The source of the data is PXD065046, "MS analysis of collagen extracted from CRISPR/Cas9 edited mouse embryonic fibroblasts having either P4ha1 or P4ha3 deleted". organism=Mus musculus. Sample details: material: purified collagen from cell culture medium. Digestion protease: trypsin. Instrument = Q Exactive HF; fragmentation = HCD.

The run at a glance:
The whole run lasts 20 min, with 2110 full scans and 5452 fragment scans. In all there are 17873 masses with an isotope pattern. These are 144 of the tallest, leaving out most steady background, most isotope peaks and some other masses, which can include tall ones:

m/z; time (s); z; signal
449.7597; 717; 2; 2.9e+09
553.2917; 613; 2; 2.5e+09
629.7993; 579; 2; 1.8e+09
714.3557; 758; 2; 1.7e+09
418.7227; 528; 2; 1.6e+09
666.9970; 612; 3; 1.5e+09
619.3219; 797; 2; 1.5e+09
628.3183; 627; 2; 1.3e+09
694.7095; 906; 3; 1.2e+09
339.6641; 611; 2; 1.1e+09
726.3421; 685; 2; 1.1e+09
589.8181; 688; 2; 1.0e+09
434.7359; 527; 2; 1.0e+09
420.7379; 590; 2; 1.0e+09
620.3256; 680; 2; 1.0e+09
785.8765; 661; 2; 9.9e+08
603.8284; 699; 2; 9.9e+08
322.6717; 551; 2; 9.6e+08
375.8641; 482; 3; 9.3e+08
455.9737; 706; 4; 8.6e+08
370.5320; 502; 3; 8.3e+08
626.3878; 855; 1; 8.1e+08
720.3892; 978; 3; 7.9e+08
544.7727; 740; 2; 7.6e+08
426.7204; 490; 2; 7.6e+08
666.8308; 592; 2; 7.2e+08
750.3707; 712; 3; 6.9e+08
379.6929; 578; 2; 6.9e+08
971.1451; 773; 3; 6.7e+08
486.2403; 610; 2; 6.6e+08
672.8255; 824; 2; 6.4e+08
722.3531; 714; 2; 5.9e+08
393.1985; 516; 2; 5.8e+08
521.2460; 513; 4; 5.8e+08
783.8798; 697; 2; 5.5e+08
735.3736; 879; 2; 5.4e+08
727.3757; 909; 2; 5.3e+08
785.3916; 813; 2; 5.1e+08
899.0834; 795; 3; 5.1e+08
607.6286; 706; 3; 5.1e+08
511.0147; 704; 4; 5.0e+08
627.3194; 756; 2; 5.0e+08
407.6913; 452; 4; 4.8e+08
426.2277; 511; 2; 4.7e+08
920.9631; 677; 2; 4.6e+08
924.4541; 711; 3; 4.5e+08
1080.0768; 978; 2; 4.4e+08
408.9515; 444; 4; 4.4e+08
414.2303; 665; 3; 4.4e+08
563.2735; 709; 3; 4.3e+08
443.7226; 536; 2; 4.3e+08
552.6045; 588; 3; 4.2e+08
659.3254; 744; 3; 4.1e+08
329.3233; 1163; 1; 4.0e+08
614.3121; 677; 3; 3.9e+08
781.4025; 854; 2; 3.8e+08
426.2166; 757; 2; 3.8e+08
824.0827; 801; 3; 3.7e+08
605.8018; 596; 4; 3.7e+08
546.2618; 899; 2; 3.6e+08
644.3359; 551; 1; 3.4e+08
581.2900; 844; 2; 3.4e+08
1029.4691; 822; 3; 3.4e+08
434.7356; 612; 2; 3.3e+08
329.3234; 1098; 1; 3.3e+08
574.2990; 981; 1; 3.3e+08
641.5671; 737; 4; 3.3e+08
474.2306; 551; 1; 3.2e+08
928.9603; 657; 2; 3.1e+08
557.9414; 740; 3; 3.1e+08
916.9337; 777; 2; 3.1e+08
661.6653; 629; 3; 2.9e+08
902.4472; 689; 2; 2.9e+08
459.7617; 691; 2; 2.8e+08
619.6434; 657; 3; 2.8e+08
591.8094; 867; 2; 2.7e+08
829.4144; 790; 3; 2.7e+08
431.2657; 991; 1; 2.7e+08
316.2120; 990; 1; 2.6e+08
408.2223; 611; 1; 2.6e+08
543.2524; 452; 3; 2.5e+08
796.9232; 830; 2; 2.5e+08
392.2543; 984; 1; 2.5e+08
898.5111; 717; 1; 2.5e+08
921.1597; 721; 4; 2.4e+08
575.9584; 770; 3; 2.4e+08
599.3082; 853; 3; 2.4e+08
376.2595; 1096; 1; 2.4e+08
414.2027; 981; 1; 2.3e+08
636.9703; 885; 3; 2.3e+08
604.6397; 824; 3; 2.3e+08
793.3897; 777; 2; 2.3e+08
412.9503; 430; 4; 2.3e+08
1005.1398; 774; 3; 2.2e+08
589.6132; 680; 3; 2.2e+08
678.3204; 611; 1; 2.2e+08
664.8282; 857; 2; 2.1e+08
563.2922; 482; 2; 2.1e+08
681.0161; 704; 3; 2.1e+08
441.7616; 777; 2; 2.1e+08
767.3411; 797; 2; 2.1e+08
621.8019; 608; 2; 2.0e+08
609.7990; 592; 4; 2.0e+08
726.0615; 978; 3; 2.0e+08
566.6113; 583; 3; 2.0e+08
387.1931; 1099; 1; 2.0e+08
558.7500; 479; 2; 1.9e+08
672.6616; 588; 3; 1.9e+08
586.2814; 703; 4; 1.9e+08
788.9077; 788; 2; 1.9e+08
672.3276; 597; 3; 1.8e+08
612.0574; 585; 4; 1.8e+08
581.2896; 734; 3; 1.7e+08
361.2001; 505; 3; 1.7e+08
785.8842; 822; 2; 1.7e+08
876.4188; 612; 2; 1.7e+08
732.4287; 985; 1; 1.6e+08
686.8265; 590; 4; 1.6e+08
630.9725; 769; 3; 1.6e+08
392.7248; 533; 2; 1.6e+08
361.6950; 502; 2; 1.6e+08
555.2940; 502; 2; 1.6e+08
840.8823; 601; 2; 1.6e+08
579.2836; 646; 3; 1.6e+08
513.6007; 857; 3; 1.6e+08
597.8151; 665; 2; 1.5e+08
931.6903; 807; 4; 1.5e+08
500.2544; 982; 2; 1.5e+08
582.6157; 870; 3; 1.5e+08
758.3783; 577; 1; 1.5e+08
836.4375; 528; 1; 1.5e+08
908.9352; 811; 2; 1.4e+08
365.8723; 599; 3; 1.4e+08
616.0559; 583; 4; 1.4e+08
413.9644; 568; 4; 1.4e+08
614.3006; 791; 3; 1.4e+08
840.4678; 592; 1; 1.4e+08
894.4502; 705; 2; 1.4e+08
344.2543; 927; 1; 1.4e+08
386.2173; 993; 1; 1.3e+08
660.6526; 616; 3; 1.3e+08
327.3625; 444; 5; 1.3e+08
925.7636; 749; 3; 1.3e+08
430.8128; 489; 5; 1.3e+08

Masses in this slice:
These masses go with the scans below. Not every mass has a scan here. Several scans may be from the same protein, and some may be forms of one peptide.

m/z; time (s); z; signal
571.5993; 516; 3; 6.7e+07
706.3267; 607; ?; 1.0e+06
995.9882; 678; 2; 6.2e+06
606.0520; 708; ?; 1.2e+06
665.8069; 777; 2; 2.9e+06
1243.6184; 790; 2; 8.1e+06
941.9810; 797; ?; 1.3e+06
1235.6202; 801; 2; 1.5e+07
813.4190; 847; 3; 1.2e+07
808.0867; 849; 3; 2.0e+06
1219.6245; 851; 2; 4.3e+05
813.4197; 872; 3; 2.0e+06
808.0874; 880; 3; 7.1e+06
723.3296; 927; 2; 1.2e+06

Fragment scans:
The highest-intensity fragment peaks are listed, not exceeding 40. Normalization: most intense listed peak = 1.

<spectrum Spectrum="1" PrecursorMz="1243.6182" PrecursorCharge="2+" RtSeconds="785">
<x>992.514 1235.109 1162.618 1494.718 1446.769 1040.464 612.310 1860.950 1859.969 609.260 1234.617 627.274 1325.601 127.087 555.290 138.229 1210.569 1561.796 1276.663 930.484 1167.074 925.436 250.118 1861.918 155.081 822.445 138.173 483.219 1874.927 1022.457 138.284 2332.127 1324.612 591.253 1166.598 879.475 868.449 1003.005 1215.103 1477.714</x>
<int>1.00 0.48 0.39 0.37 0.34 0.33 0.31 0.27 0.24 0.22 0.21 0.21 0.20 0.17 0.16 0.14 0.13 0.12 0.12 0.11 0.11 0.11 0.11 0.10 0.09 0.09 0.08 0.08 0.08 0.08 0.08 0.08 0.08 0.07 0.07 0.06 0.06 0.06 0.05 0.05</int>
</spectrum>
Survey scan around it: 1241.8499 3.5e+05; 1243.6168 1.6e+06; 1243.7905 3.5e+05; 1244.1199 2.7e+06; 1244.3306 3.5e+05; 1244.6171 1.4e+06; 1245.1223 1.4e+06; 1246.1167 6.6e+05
Candidate: GPP[Oxidation]GSAGSP[Oxidation]GKDGLNGLP[Oxidation]GPIGP[Oxidation]P[Oxidation]GPR, 35% or GPP[Oxidation]GSAGSP[Oxidation]GKDGLNGLP[Oxidation]GPIGPP[Oxidation]GP[Oxidation]R, 35%
Same sequence; the site is what is uncertain.
Protein: Collagen alpha-1(I) chain (Col1a1, P11087), if the peptide is right
Peak annotations, assuming the first:
| m/z | ion |
|---|---|
| 127.087 | a2 |
| 155.081 | b2 |
| 250.118 | b3-18 |
| 483.219 | b6 |
| 555.290 | y5 |
| 609.260 | b8-18 |
| 612.310 | y6 |
| 627.274 | b8 |
| 822.445 | y8 |
| 879.475 | y9 |
| 925.436 | b11 |
| 930.484 | y19^2 |
| 992.514 | y10 |
| 1022.457 | b12-18 |
| 1040.464 | b12 |
| 1162.618 | y12 |
| 1210.569 | b14 |
| 1215.103 | y26^2 |
| 1234.617 | prec-18^2 |
| 1235.109 | prec-17^2 |
| 1276.663 | y13 |
| 1324.612 | b15 |
| 1446.769 | y15 |
| 1494.718 | b17 |
| 1561.796 | y16 |
| 1859.969 | y19 |
| 1860.950 | y19 M+1 |
| 1874.927 | b21 |

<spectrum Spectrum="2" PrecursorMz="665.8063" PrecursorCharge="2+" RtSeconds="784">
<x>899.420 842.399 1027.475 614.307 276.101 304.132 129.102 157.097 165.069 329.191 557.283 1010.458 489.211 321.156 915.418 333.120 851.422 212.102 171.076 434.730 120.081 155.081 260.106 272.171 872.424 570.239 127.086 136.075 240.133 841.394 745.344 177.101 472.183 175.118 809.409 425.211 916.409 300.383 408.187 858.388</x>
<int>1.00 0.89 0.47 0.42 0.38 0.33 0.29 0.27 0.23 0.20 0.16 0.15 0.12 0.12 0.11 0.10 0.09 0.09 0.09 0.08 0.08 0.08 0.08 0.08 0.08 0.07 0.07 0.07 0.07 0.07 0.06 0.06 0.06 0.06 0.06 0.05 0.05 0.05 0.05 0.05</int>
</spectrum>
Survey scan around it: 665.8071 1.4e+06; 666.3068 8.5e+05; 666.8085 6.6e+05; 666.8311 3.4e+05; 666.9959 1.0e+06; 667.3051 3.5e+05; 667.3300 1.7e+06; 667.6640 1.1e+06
Candidate: GVM[Oxidation]QGPMGPMGPR, 99%
Protein: Collagen alpha-1(II) chain (Col2a1, P28481)
Peak annotations:
| m/z | ion |
|---|---|
| 127.086 | internal-GP-28 |
| 129.102 | a2 |
| 155.081 | internal-GP |
| 157.097 | b2 |
| 175.118 | y1 |
| 240.133 | b3-64 |
| 272.171 | y2 |
| 276.101 | internal-M[Oxidation]Q |
| 304.132 | b3 |
| 329.191 | y3 |
| 333.120 | internal-M[Oxidation]QG |
| 425.211 | b5-64 |
| 472.183 | b5-17 |
| 489.211 | b5 |
| 557.283 | y5 |
| 614.307 | y6 |
| 745.344 | y7 |
| 842.399 | y8 |
| 899.420 | y9 |
| 1010.458 | y10-17 |
| 1027.475 | y10 |

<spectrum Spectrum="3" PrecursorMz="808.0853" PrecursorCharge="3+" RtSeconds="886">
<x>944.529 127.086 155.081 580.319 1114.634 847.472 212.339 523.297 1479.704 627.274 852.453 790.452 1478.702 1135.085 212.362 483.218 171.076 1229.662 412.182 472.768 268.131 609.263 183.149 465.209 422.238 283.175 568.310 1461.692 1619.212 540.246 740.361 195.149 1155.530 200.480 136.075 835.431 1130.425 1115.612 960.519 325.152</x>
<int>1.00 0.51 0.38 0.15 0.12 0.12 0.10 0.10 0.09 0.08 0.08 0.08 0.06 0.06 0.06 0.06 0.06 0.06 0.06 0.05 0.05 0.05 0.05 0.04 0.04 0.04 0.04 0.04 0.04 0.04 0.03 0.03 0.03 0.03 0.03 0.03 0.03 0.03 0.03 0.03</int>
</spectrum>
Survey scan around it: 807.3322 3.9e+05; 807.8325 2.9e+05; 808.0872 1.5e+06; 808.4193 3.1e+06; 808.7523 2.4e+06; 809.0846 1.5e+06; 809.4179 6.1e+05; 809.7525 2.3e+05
Candidate: GPP[Oxidation]GSAGSPGKDGLNGLPGPIGPPGPR, 70%
Protein: Collagen alpha-1(I) chain (Col1a1, P11087), if the peptide is right
Peak annotations:
| m/z | ion |
|---|---|
| 127.086 | a2 |
| 155.081 | b2 |
| 171.076 | internal-P[Oxidation]G |
| 268.131 | b3 |
| 283.175 | internal-PGK |
| 325.152 | b4 |
| 412.182 | b5 |
| 422.238 | internal-PGPIG |
| 465.209 | b6-18 |
| 472.768 | y10^2 |
| 483.218 | b6 |
| 523.297 | y5 |
| 540.246 | b7 |
| 568.310 | internal-PGKDGL |
| 580.319 | y6 |
| 609.263 | b8-18 |
| 627.274 | b8 |
| 790.452 | y8 |
| 847.472 | y9 |
| 944.529 | y10 |
| 1114.634 | y12 |
| 1461.692 | b17-17 |
| 1478.702 | b17 |
| 1479.704 | b17 M+1 |

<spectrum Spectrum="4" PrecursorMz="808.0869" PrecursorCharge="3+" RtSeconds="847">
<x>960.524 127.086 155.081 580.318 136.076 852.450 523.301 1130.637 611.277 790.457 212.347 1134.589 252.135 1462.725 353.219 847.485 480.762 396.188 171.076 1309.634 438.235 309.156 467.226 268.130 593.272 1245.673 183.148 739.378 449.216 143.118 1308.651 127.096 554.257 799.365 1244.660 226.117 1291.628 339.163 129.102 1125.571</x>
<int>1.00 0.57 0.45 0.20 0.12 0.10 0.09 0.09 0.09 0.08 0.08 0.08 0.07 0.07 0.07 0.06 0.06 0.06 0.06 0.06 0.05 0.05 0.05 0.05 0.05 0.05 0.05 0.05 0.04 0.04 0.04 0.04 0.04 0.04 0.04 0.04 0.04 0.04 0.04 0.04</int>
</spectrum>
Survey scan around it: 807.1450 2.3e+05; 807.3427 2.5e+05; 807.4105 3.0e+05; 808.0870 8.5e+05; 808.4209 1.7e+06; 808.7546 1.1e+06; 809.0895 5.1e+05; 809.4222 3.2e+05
Candidate: GPPGSAGSPGKDGLNGLP[Oxidation]GPIGPPGPR, 90%
Protein: Collagen alpha-1(I) chain (Col1a1, P11087)
Peak annotations:
| m/z | ion |
|---|---|
| 127.086 | a2 |
| 155.081 | b2 |
| 171.076 | internal-P[Oxidation]G |
| 252.135 | b3 |
| 268.130 | internal-P[Oxidation]GP |
| 309.156 | b4 |
| 339.163 | internal-PPGS |
| 396.188 | b5 |
| 438.235 | internal-P[Oxidation]GPIG |
| 449.216 | b6-18 |
| 467.226 | b6 |
| 480.762 | y10^2 |
| 523.301 | y5 |
| 580.318 | y6 |
| 593.272 | b8-18 |
| 611.277 | b8 |
| 790.457 | y8 |
| 847.485 | y9 |
| 960.524 | y10 |
| 1125.571 | y25-18^2 |
| 1130.637 | y12 |
| 1134.589 | y25^2 |
| 1244.660 | y13 |
| 1245.673 | y13 M+1 |
| 1462.725 | b17 |

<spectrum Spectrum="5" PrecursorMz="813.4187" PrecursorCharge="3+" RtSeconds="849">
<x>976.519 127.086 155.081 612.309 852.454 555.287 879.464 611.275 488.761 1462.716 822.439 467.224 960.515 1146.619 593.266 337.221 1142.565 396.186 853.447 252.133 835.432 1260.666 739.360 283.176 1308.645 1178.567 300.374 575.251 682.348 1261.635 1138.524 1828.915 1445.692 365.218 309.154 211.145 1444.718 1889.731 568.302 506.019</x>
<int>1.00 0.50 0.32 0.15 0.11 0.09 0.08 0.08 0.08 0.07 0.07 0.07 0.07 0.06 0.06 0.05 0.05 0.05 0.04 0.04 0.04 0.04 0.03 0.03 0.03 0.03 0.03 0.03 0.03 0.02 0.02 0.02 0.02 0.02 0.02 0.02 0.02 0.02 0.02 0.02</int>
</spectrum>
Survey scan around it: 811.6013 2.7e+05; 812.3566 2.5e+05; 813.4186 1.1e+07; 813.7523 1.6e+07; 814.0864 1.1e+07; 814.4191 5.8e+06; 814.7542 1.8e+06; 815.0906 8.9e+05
Candidate: GPPGSAGSPGKDGLNGLPGPIGPP[Oxidation]GP[Oxidation]R, 35% or GPPGSAGSPGKDGLNGLPGPIGP[Oxidation]P[Oxidation]GPR, 35%
Same sequence; the site is what is uncertain.
Protein: Collagen alpha-1(I) chain (Col1a1, P11087), if the peptide is right
Peak annotations, assuming the first:
| m/z | ion |
|---|---|
| 127.086 | a2 |
| 155.081 | b2 |
| 211.145 | internal-LP |
| 252.133 | b3 |
| 283.176 | internal-PGK |
| 309.154 | b4 |
| 365.218 | internal-LPGP |
| 396.186 | b5 |
| 467.224 | b6 |
| 488.761 | y10^2 |
| 555.287 | y5 |
| 568.302 | internal-PGKDGL |
| 593.266 | b8-18 |
| 611.275 | b8 |
| 612.309 | y6 |
| 822.439 | y8 |
| 879.464 | y9 |
| 976.519 | y10 |
| 1146.619 | y12 |
| 1178.567 | b14 |
| 1260.666 | y13 |
| 1444.718 | b17-18 |
| 1445.692 | b17-17 |
| 1462.716 | b17 |

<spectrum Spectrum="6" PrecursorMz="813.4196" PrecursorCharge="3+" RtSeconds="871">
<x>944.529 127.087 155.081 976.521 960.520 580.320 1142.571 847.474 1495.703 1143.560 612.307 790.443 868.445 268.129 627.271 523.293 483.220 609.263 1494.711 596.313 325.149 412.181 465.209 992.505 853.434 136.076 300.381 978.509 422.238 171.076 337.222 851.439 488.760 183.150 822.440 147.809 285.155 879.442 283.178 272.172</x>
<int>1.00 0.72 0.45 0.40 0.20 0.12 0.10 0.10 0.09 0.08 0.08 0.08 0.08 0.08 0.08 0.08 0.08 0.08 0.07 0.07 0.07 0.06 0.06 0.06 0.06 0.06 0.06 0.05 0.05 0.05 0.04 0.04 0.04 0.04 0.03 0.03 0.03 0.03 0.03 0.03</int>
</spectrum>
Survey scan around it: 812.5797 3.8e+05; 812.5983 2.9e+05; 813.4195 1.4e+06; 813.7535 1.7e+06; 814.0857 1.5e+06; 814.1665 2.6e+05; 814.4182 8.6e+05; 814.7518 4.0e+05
Candidate: GPP[Oxidation]GSAGSP[Oxidation]GKDGLNGLPGPIGPPGPR, 35%
Protein: Collagen alpha-1(I) chain (Col1a1, P11087), if the peptide is right
Peak annotations:
| m/z | ion |
|---|---|
| 127.087 | a2 |
| 155.081 | b2 |
| 171.076 | internal-P[Oxidation]G |
| 268.129 | b3 |
| 272.172 | y2 |
| 285.155 | internal-GLN |
| 325.149 | b4 |
| 412.181 | b5 |
| 422.238 | internal-PGPIG |
| 465.209 | b6-18 |
| 483.220 | b6 |
| 523.293 | y5 |
| 580.320 | y6 |
| 609.263 | b8-18 |
| 627.271 | b8 |
| 790.443 | y8 |
| 847.474 | y9 |
| 944.529 | y10 |
| 978.509 | y21^2 |
| 1142.571 | y25^2 |
| 1494.711 | b17 |
| 1495.703 | b17 M+1 |

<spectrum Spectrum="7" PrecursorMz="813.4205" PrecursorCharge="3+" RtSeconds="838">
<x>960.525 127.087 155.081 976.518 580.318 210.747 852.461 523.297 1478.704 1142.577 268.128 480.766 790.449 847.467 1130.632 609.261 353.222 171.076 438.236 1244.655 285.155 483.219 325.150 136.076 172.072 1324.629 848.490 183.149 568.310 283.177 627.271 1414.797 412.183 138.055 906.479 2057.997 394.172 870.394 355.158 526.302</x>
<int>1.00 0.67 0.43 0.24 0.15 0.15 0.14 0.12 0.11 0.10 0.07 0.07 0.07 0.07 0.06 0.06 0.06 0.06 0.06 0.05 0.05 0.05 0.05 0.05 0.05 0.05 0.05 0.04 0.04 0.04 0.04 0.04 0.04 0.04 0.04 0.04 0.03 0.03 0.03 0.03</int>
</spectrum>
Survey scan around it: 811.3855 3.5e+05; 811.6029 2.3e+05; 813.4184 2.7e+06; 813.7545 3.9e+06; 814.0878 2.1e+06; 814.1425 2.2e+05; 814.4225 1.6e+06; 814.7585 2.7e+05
Relative to scan 4, this peptide measures about 16.00 Da heavier. Recurring here: scan 4's y5, y6, y8, y9, y10, y10^2, y12 and y13. Shifted by that mass: that scan's b3 to 268.128, b4 to 325.150, b5 to 412.183, b6 to 483.219, b8 to 627.271.
Candidate: GPP[Oxidation]GSAGSPGKDGLNGLP[Oxidation]GPIGPPGPR, 85%
Protein: Collagen alpha-1(I) chain (Col1a1, P11087)
Peak annotations:
| m/z | ion |
|---|---|
| 127.087 | a2 |
| 155.081 | b2 |
| 171.076 | internal-P[Oxidation]G |
| 172.072 | internal-NG |
| 268.128 | b3 |
| 283.177 | internal-PGK |
| 285.155 | internal-GLN |
| 325.150 | b4 |
| 355.158 | internal-PP[Oxidation]GS |
| 394.172 | b5-18 |
| 412.183 | b5 |
| 438.236 | internal-P[Oxidation]GPIG |
| 480.766 | y10^2 |
| 483.219 | b6 |
| 523.297 | y5 |
| 568.310 | internal-PGKDGL |
| 580.318 | y6 |
| 609.261 | b8-18 |
| 627.271 | b8 |
| 790.449 | y8 |
| 847.467 | y9 |
| 906.479 | y19^2 |
| 960.525 | y10 |
| 1130.632 | y12 |
| 1142.577 | y25^2 |
| 1244.655 | y13 |
| 1414.797 | y15 |
| 1478.704 | b17 |

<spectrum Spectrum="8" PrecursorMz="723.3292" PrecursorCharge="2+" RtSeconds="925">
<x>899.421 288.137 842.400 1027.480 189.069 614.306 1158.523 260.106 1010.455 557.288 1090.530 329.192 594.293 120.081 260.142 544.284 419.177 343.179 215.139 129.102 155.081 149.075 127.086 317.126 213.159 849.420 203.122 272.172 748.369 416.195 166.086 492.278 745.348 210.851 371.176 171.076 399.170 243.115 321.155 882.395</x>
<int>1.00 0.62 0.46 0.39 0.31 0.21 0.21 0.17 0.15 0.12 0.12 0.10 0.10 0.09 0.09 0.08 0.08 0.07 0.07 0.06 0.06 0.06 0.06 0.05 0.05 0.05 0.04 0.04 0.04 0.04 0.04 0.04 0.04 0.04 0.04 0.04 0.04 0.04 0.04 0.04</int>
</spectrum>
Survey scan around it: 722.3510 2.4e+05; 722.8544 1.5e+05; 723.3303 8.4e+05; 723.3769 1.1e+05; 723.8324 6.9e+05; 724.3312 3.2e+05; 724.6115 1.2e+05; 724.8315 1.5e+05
Compared with scan 2, the neutral mass is about 115.05 Da heavier. Shared peaks include that scan's y2, y3, y5, y6, y7, y8, y9 and y10. Moved by the same mass: that scan's b3 to 419.177 (b4 here).
Candidate: MGVMQGPMGPMGPR, 99%
Protein: Collagen alpha-1(II) chain (Col2a1, P28481)
Peak annotations:
| m/z | ion |
|---|---|
| 127.086 | internal-GP-28 |
| 155.081 | internal-GP |
| 189.069 | b2 |
| 260.106 | internal-MQ |
| 260.142 | a3 |
| 272.172 | y2 |
| 288.137 | b3 |
| 317.126 | internal-MQG |
| 329.192 | y3 |
| 416.195 | internal-GVMQ |
| 419.177 | b4 |
| 557.288 | y5 |
| 614.306 | y6 |
| 745.348 | y7 |
| 842.400 | y8 |
| 882.395 | y9-17 |
| 899.421 | y9 |
| 1010.455 | y10-17 |
| 1027.480 | y10 |
| 1158.523 | y11 |

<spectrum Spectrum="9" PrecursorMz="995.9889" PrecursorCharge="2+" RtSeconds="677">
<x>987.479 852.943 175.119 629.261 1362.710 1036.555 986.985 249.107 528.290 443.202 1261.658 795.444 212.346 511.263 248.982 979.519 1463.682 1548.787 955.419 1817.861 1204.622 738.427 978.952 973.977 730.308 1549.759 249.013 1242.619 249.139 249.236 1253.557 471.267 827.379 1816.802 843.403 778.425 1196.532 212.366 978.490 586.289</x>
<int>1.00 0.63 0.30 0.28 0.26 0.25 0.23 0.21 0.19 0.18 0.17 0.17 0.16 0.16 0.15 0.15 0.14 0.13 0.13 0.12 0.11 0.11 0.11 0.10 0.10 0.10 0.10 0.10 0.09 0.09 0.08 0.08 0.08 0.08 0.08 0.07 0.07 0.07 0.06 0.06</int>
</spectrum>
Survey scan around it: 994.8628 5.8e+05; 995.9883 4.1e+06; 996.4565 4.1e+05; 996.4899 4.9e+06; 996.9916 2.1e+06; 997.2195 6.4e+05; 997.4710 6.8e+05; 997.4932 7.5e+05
Candidate: NGDRGETGPAGP[Oxidation]AGPIGPAGAR, 75%
Protein: Collagen alpha-1(I) chain (Col1a1, P11087), if the peptide is right
Peak annotations:
| m/z | ion |
|---|---|
| 175.119 | y1 |
| 443.202 | b4 |
| 471.267 | y5 |
| 511.263 | y6-17 |
| 528.290 | y6 |
| 629.261 | b6 |
| 730.308 | b7 |
| 738.427 | y8 |
| 778.425 | y9-17 |
| 795.444 | y9 |
| 852.943 | y19^2 |
| 955.419 | b10 |
| 979.519 | y11 |
| 986.985 | prec-18^2 |
| 987.479 | prec-17^2 |
| 1036.555 | y12 |
| 1196.532 | b13 |
| 1204.622 | y14 |
| 1253.557 | b14 |
| 1261.658 | y15 |
| 1362.710 | y16 |
| 1463.682 | b16 |
| 1548.787 | y18 |

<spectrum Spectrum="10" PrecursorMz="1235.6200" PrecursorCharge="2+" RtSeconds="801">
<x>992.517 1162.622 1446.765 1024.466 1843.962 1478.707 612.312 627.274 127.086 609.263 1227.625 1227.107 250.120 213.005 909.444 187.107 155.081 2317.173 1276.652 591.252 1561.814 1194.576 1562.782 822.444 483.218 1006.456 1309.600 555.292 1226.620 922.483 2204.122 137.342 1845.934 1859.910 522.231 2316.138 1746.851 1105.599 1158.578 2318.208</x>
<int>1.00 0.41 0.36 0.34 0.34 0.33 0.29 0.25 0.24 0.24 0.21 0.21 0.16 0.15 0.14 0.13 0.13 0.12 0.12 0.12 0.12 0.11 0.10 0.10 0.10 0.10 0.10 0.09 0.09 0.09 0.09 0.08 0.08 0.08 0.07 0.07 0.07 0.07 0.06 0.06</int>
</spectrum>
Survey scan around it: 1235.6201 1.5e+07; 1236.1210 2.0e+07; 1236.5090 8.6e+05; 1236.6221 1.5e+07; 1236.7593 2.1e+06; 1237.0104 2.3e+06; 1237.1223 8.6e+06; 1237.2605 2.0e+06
Candidate: GPP[Oxidation]GSAGSPGKDGLNGLP[Oxidation]GPIGP[Oxidation]P[Oxidation]GPR, 35% or GPP[Oxidation]GSAGSPGKDGLNGLP[Oxidation]GPIGPP[Oxidation]GP[Oxidation]R, 35%
Same sequence; the site is what is uncertain.
Protein: Collagen alpha-1(I) chain (Col1a1, P11087), if the peptide is right
Peak annotations, assuming the first:
| m/z | ion |
|---|---|
| 127.086 | a2 |
| 155.081 | b2 |
| 250.120 | b3-18 |
| 483.218 | b6 |
| 522.231 | b7-18 |
| 555.292 | y5 |
| 609.263 | b8-18 |
| 612.312 | y6 |
| 627.274 | b8 |
| 822.444 | y8 |
| 909.444 | b11 |
| 922.483 | y19^2 |
| 992.517 | y10 |
| 1006.456 | b12-18 |
| 1024.466 | b12 |
| 1105.599 | y11 |
| 1158.578 | y25^2 |
| 1162.622 | y12 |
| 1194.576 | b14 |
| 1226.620 | prec-18^2 |
| 1227.107 | prec-17^2 |
| 1227.625 | prec-17^2 M+1 |
| 1276.652 | y13 |
| 1446.765 | y15 |
| 1478.707 | b17 |
| 1561.814 | y16 |
| 1843.962 | y19 |
| 2316.138 | y25 |
| 2317.173 | y25 M+1 |
| 2318.208 | y25 M+2 |

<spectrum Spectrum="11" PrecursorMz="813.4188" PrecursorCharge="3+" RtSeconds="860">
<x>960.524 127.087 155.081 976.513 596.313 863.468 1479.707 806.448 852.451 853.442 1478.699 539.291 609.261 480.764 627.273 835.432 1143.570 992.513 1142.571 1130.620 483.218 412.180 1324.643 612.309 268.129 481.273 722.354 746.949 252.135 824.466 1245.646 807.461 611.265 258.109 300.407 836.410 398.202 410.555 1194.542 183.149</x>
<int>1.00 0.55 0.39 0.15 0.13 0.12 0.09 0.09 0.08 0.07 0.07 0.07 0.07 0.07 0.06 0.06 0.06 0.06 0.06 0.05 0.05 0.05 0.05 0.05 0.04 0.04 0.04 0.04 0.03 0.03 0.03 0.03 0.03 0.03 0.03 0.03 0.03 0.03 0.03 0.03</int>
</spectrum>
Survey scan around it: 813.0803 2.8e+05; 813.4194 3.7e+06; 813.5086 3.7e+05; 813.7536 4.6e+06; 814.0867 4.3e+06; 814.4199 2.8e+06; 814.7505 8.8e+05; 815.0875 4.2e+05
Candidate: GPP[Oxidation]GSAGSPGKDGLNGLPGPIGPP[Oxidation]GPR, 35%
Protein: Collagen alpha-1(I) chain (Col1a1, P11087), if the peptide is right
Peak annotations:
| m/z | ion |
|---|---|
| 127.087 | a2 |
| 155.081 | b2 |
| 252.135 | internal-PGP |
| 258.109 | internal-P[Oxidation]GS |
| 268.129 | b3 |
| 398.202 | internal-PGKD |
| 412.180 | b5 |
| 480.764 | y10^2 |
| 481.273 | y10^2 M+1 |
| 483.218 | b6 |
| 539.291 | y5 |
| 596.313 | y6 |
| 609.261 | b8-18 |
| 627.273 | b8 |
| 806.448 | y8 |
| 807.461 | y8 M+1 |
| 863.468 | y9 |
| 960.524 | y10 |
| 1130.620 | y12 |
| 1142.571 | y25^2 |
| 1478.699 | b17 |
| 1479.707 | b17 M+1 |

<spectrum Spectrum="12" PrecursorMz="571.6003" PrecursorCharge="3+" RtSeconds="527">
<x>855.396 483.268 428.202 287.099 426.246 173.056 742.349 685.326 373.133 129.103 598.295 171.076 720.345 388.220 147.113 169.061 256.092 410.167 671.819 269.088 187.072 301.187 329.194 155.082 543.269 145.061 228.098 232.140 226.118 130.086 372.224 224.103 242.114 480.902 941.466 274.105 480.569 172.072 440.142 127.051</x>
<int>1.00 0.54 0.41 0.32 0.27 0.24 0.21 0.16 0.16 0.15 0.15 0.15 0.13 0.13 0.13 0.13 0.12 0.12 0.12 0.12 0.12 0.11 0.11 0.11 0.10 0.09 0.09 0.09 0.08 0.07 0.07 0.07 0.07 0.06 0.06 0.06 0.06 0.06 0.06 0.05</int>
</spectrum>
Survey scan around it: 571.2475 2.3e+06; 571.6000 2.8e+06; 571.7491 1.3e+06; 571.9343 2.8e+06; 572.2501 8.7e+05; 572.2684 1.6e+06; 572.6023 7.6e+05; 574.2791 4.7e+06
Candidate: EGSPGAEGSPGRDGAP[Oxidation]GAK, 25% or EGSPGAEGSP[Oxidation]GRDGAPGAK, 10%
Same sequence; the site is what is uncertain.
Protein: Collagen alpha-1(I) chain (Col1a1, P11087), if the peptide is right
Peak annotations, assuming the first:
| m/z | ion |
|---|---|
| 129.103 | y1-18 |
| 130.086 | y1-17 |
| 147.113 | y1 |
| 169.061 | b2-18 |
| 187.072 | b2 |
| 224.103 | internal-GSP-18 |
| 226.118 | internal-PGA |
| 242.114 | internal-GSP |
| 256.092 | b3-18 |
| 274.105 | b3 |
| 388.220 | y4 |
| 410.167 | b5-18 |
| 480.569 | y16^3 |
| 480.902 | y16^3 M+1 |
| 543.269 | y12^2 |
| 671.819 | y15^2 |
| 720.345 | y16^2 |
| 941.466 | y10 |

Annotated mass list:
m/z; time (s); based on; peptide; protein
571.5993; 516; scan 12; EGSPGAEGSPGRDGAP[Oxidation]GAK (only a guess); Col1a1, if the peptide is right
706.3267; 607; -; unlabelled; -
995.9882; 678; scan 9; NGDRGETGPAGP[Oxidation]AGPIGPAGAR (uncertain); Col1a1, if the peptide is right
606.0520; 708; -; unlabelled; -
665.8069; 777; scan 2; GVM[Oxidation]QGPMGPMGPR; Col2a1
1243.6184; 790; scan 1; GPP[Oxidation]GSAGSP[Oxidation]GKDGLNGLP[Oxidation]GPIGP[Oxidation]P[Oxidation]GPR (only a guess); Col1a1, if the peptide is right
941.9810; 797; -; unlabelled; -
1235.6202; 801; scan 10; GPP[Oxidation]GSAGSPGKDGLNGLP[Oxidation]GPIGP[Oxidation]P[Oxidation]GPR (only a guess); Col1a1, if the peptide is right
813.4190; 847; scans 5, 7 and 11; GPP[Oxidation]GSAGSPGKDGLNGLP[Oxidation]GPIGPPGPR; Col1a1
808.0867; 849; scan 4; GPPGSAGSPGKDGLNGLP[Oxidation]GPIGPPGPR; Col1a1
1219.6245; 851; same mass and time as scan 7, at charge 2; GPP[Oxidation]GSAGSPGKDGLNGLP[Oxidation]GPIGPPGPR; Col1a1
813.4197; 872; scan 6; GPP[Oxidation]GSAGSP[Oxidation]GKDGLNGLPGPIGPPGPR (only a guess); Col1a1, if the peptide is right
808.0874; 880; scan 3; GPP[Oxidation]GSAGSPGKDGLNGLPGPIGPPGPR (uncertain); Col1a1, if the peptide is right
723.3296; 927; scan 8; MGVMQGPMGPMGPR; Col2a1

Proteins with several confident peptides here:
- Scans 2 and 8: 2 peptides of Collagen alpha-1(II) chain (Col2a1, P28481). These scans cover residues 196-209 of its 1487 residues.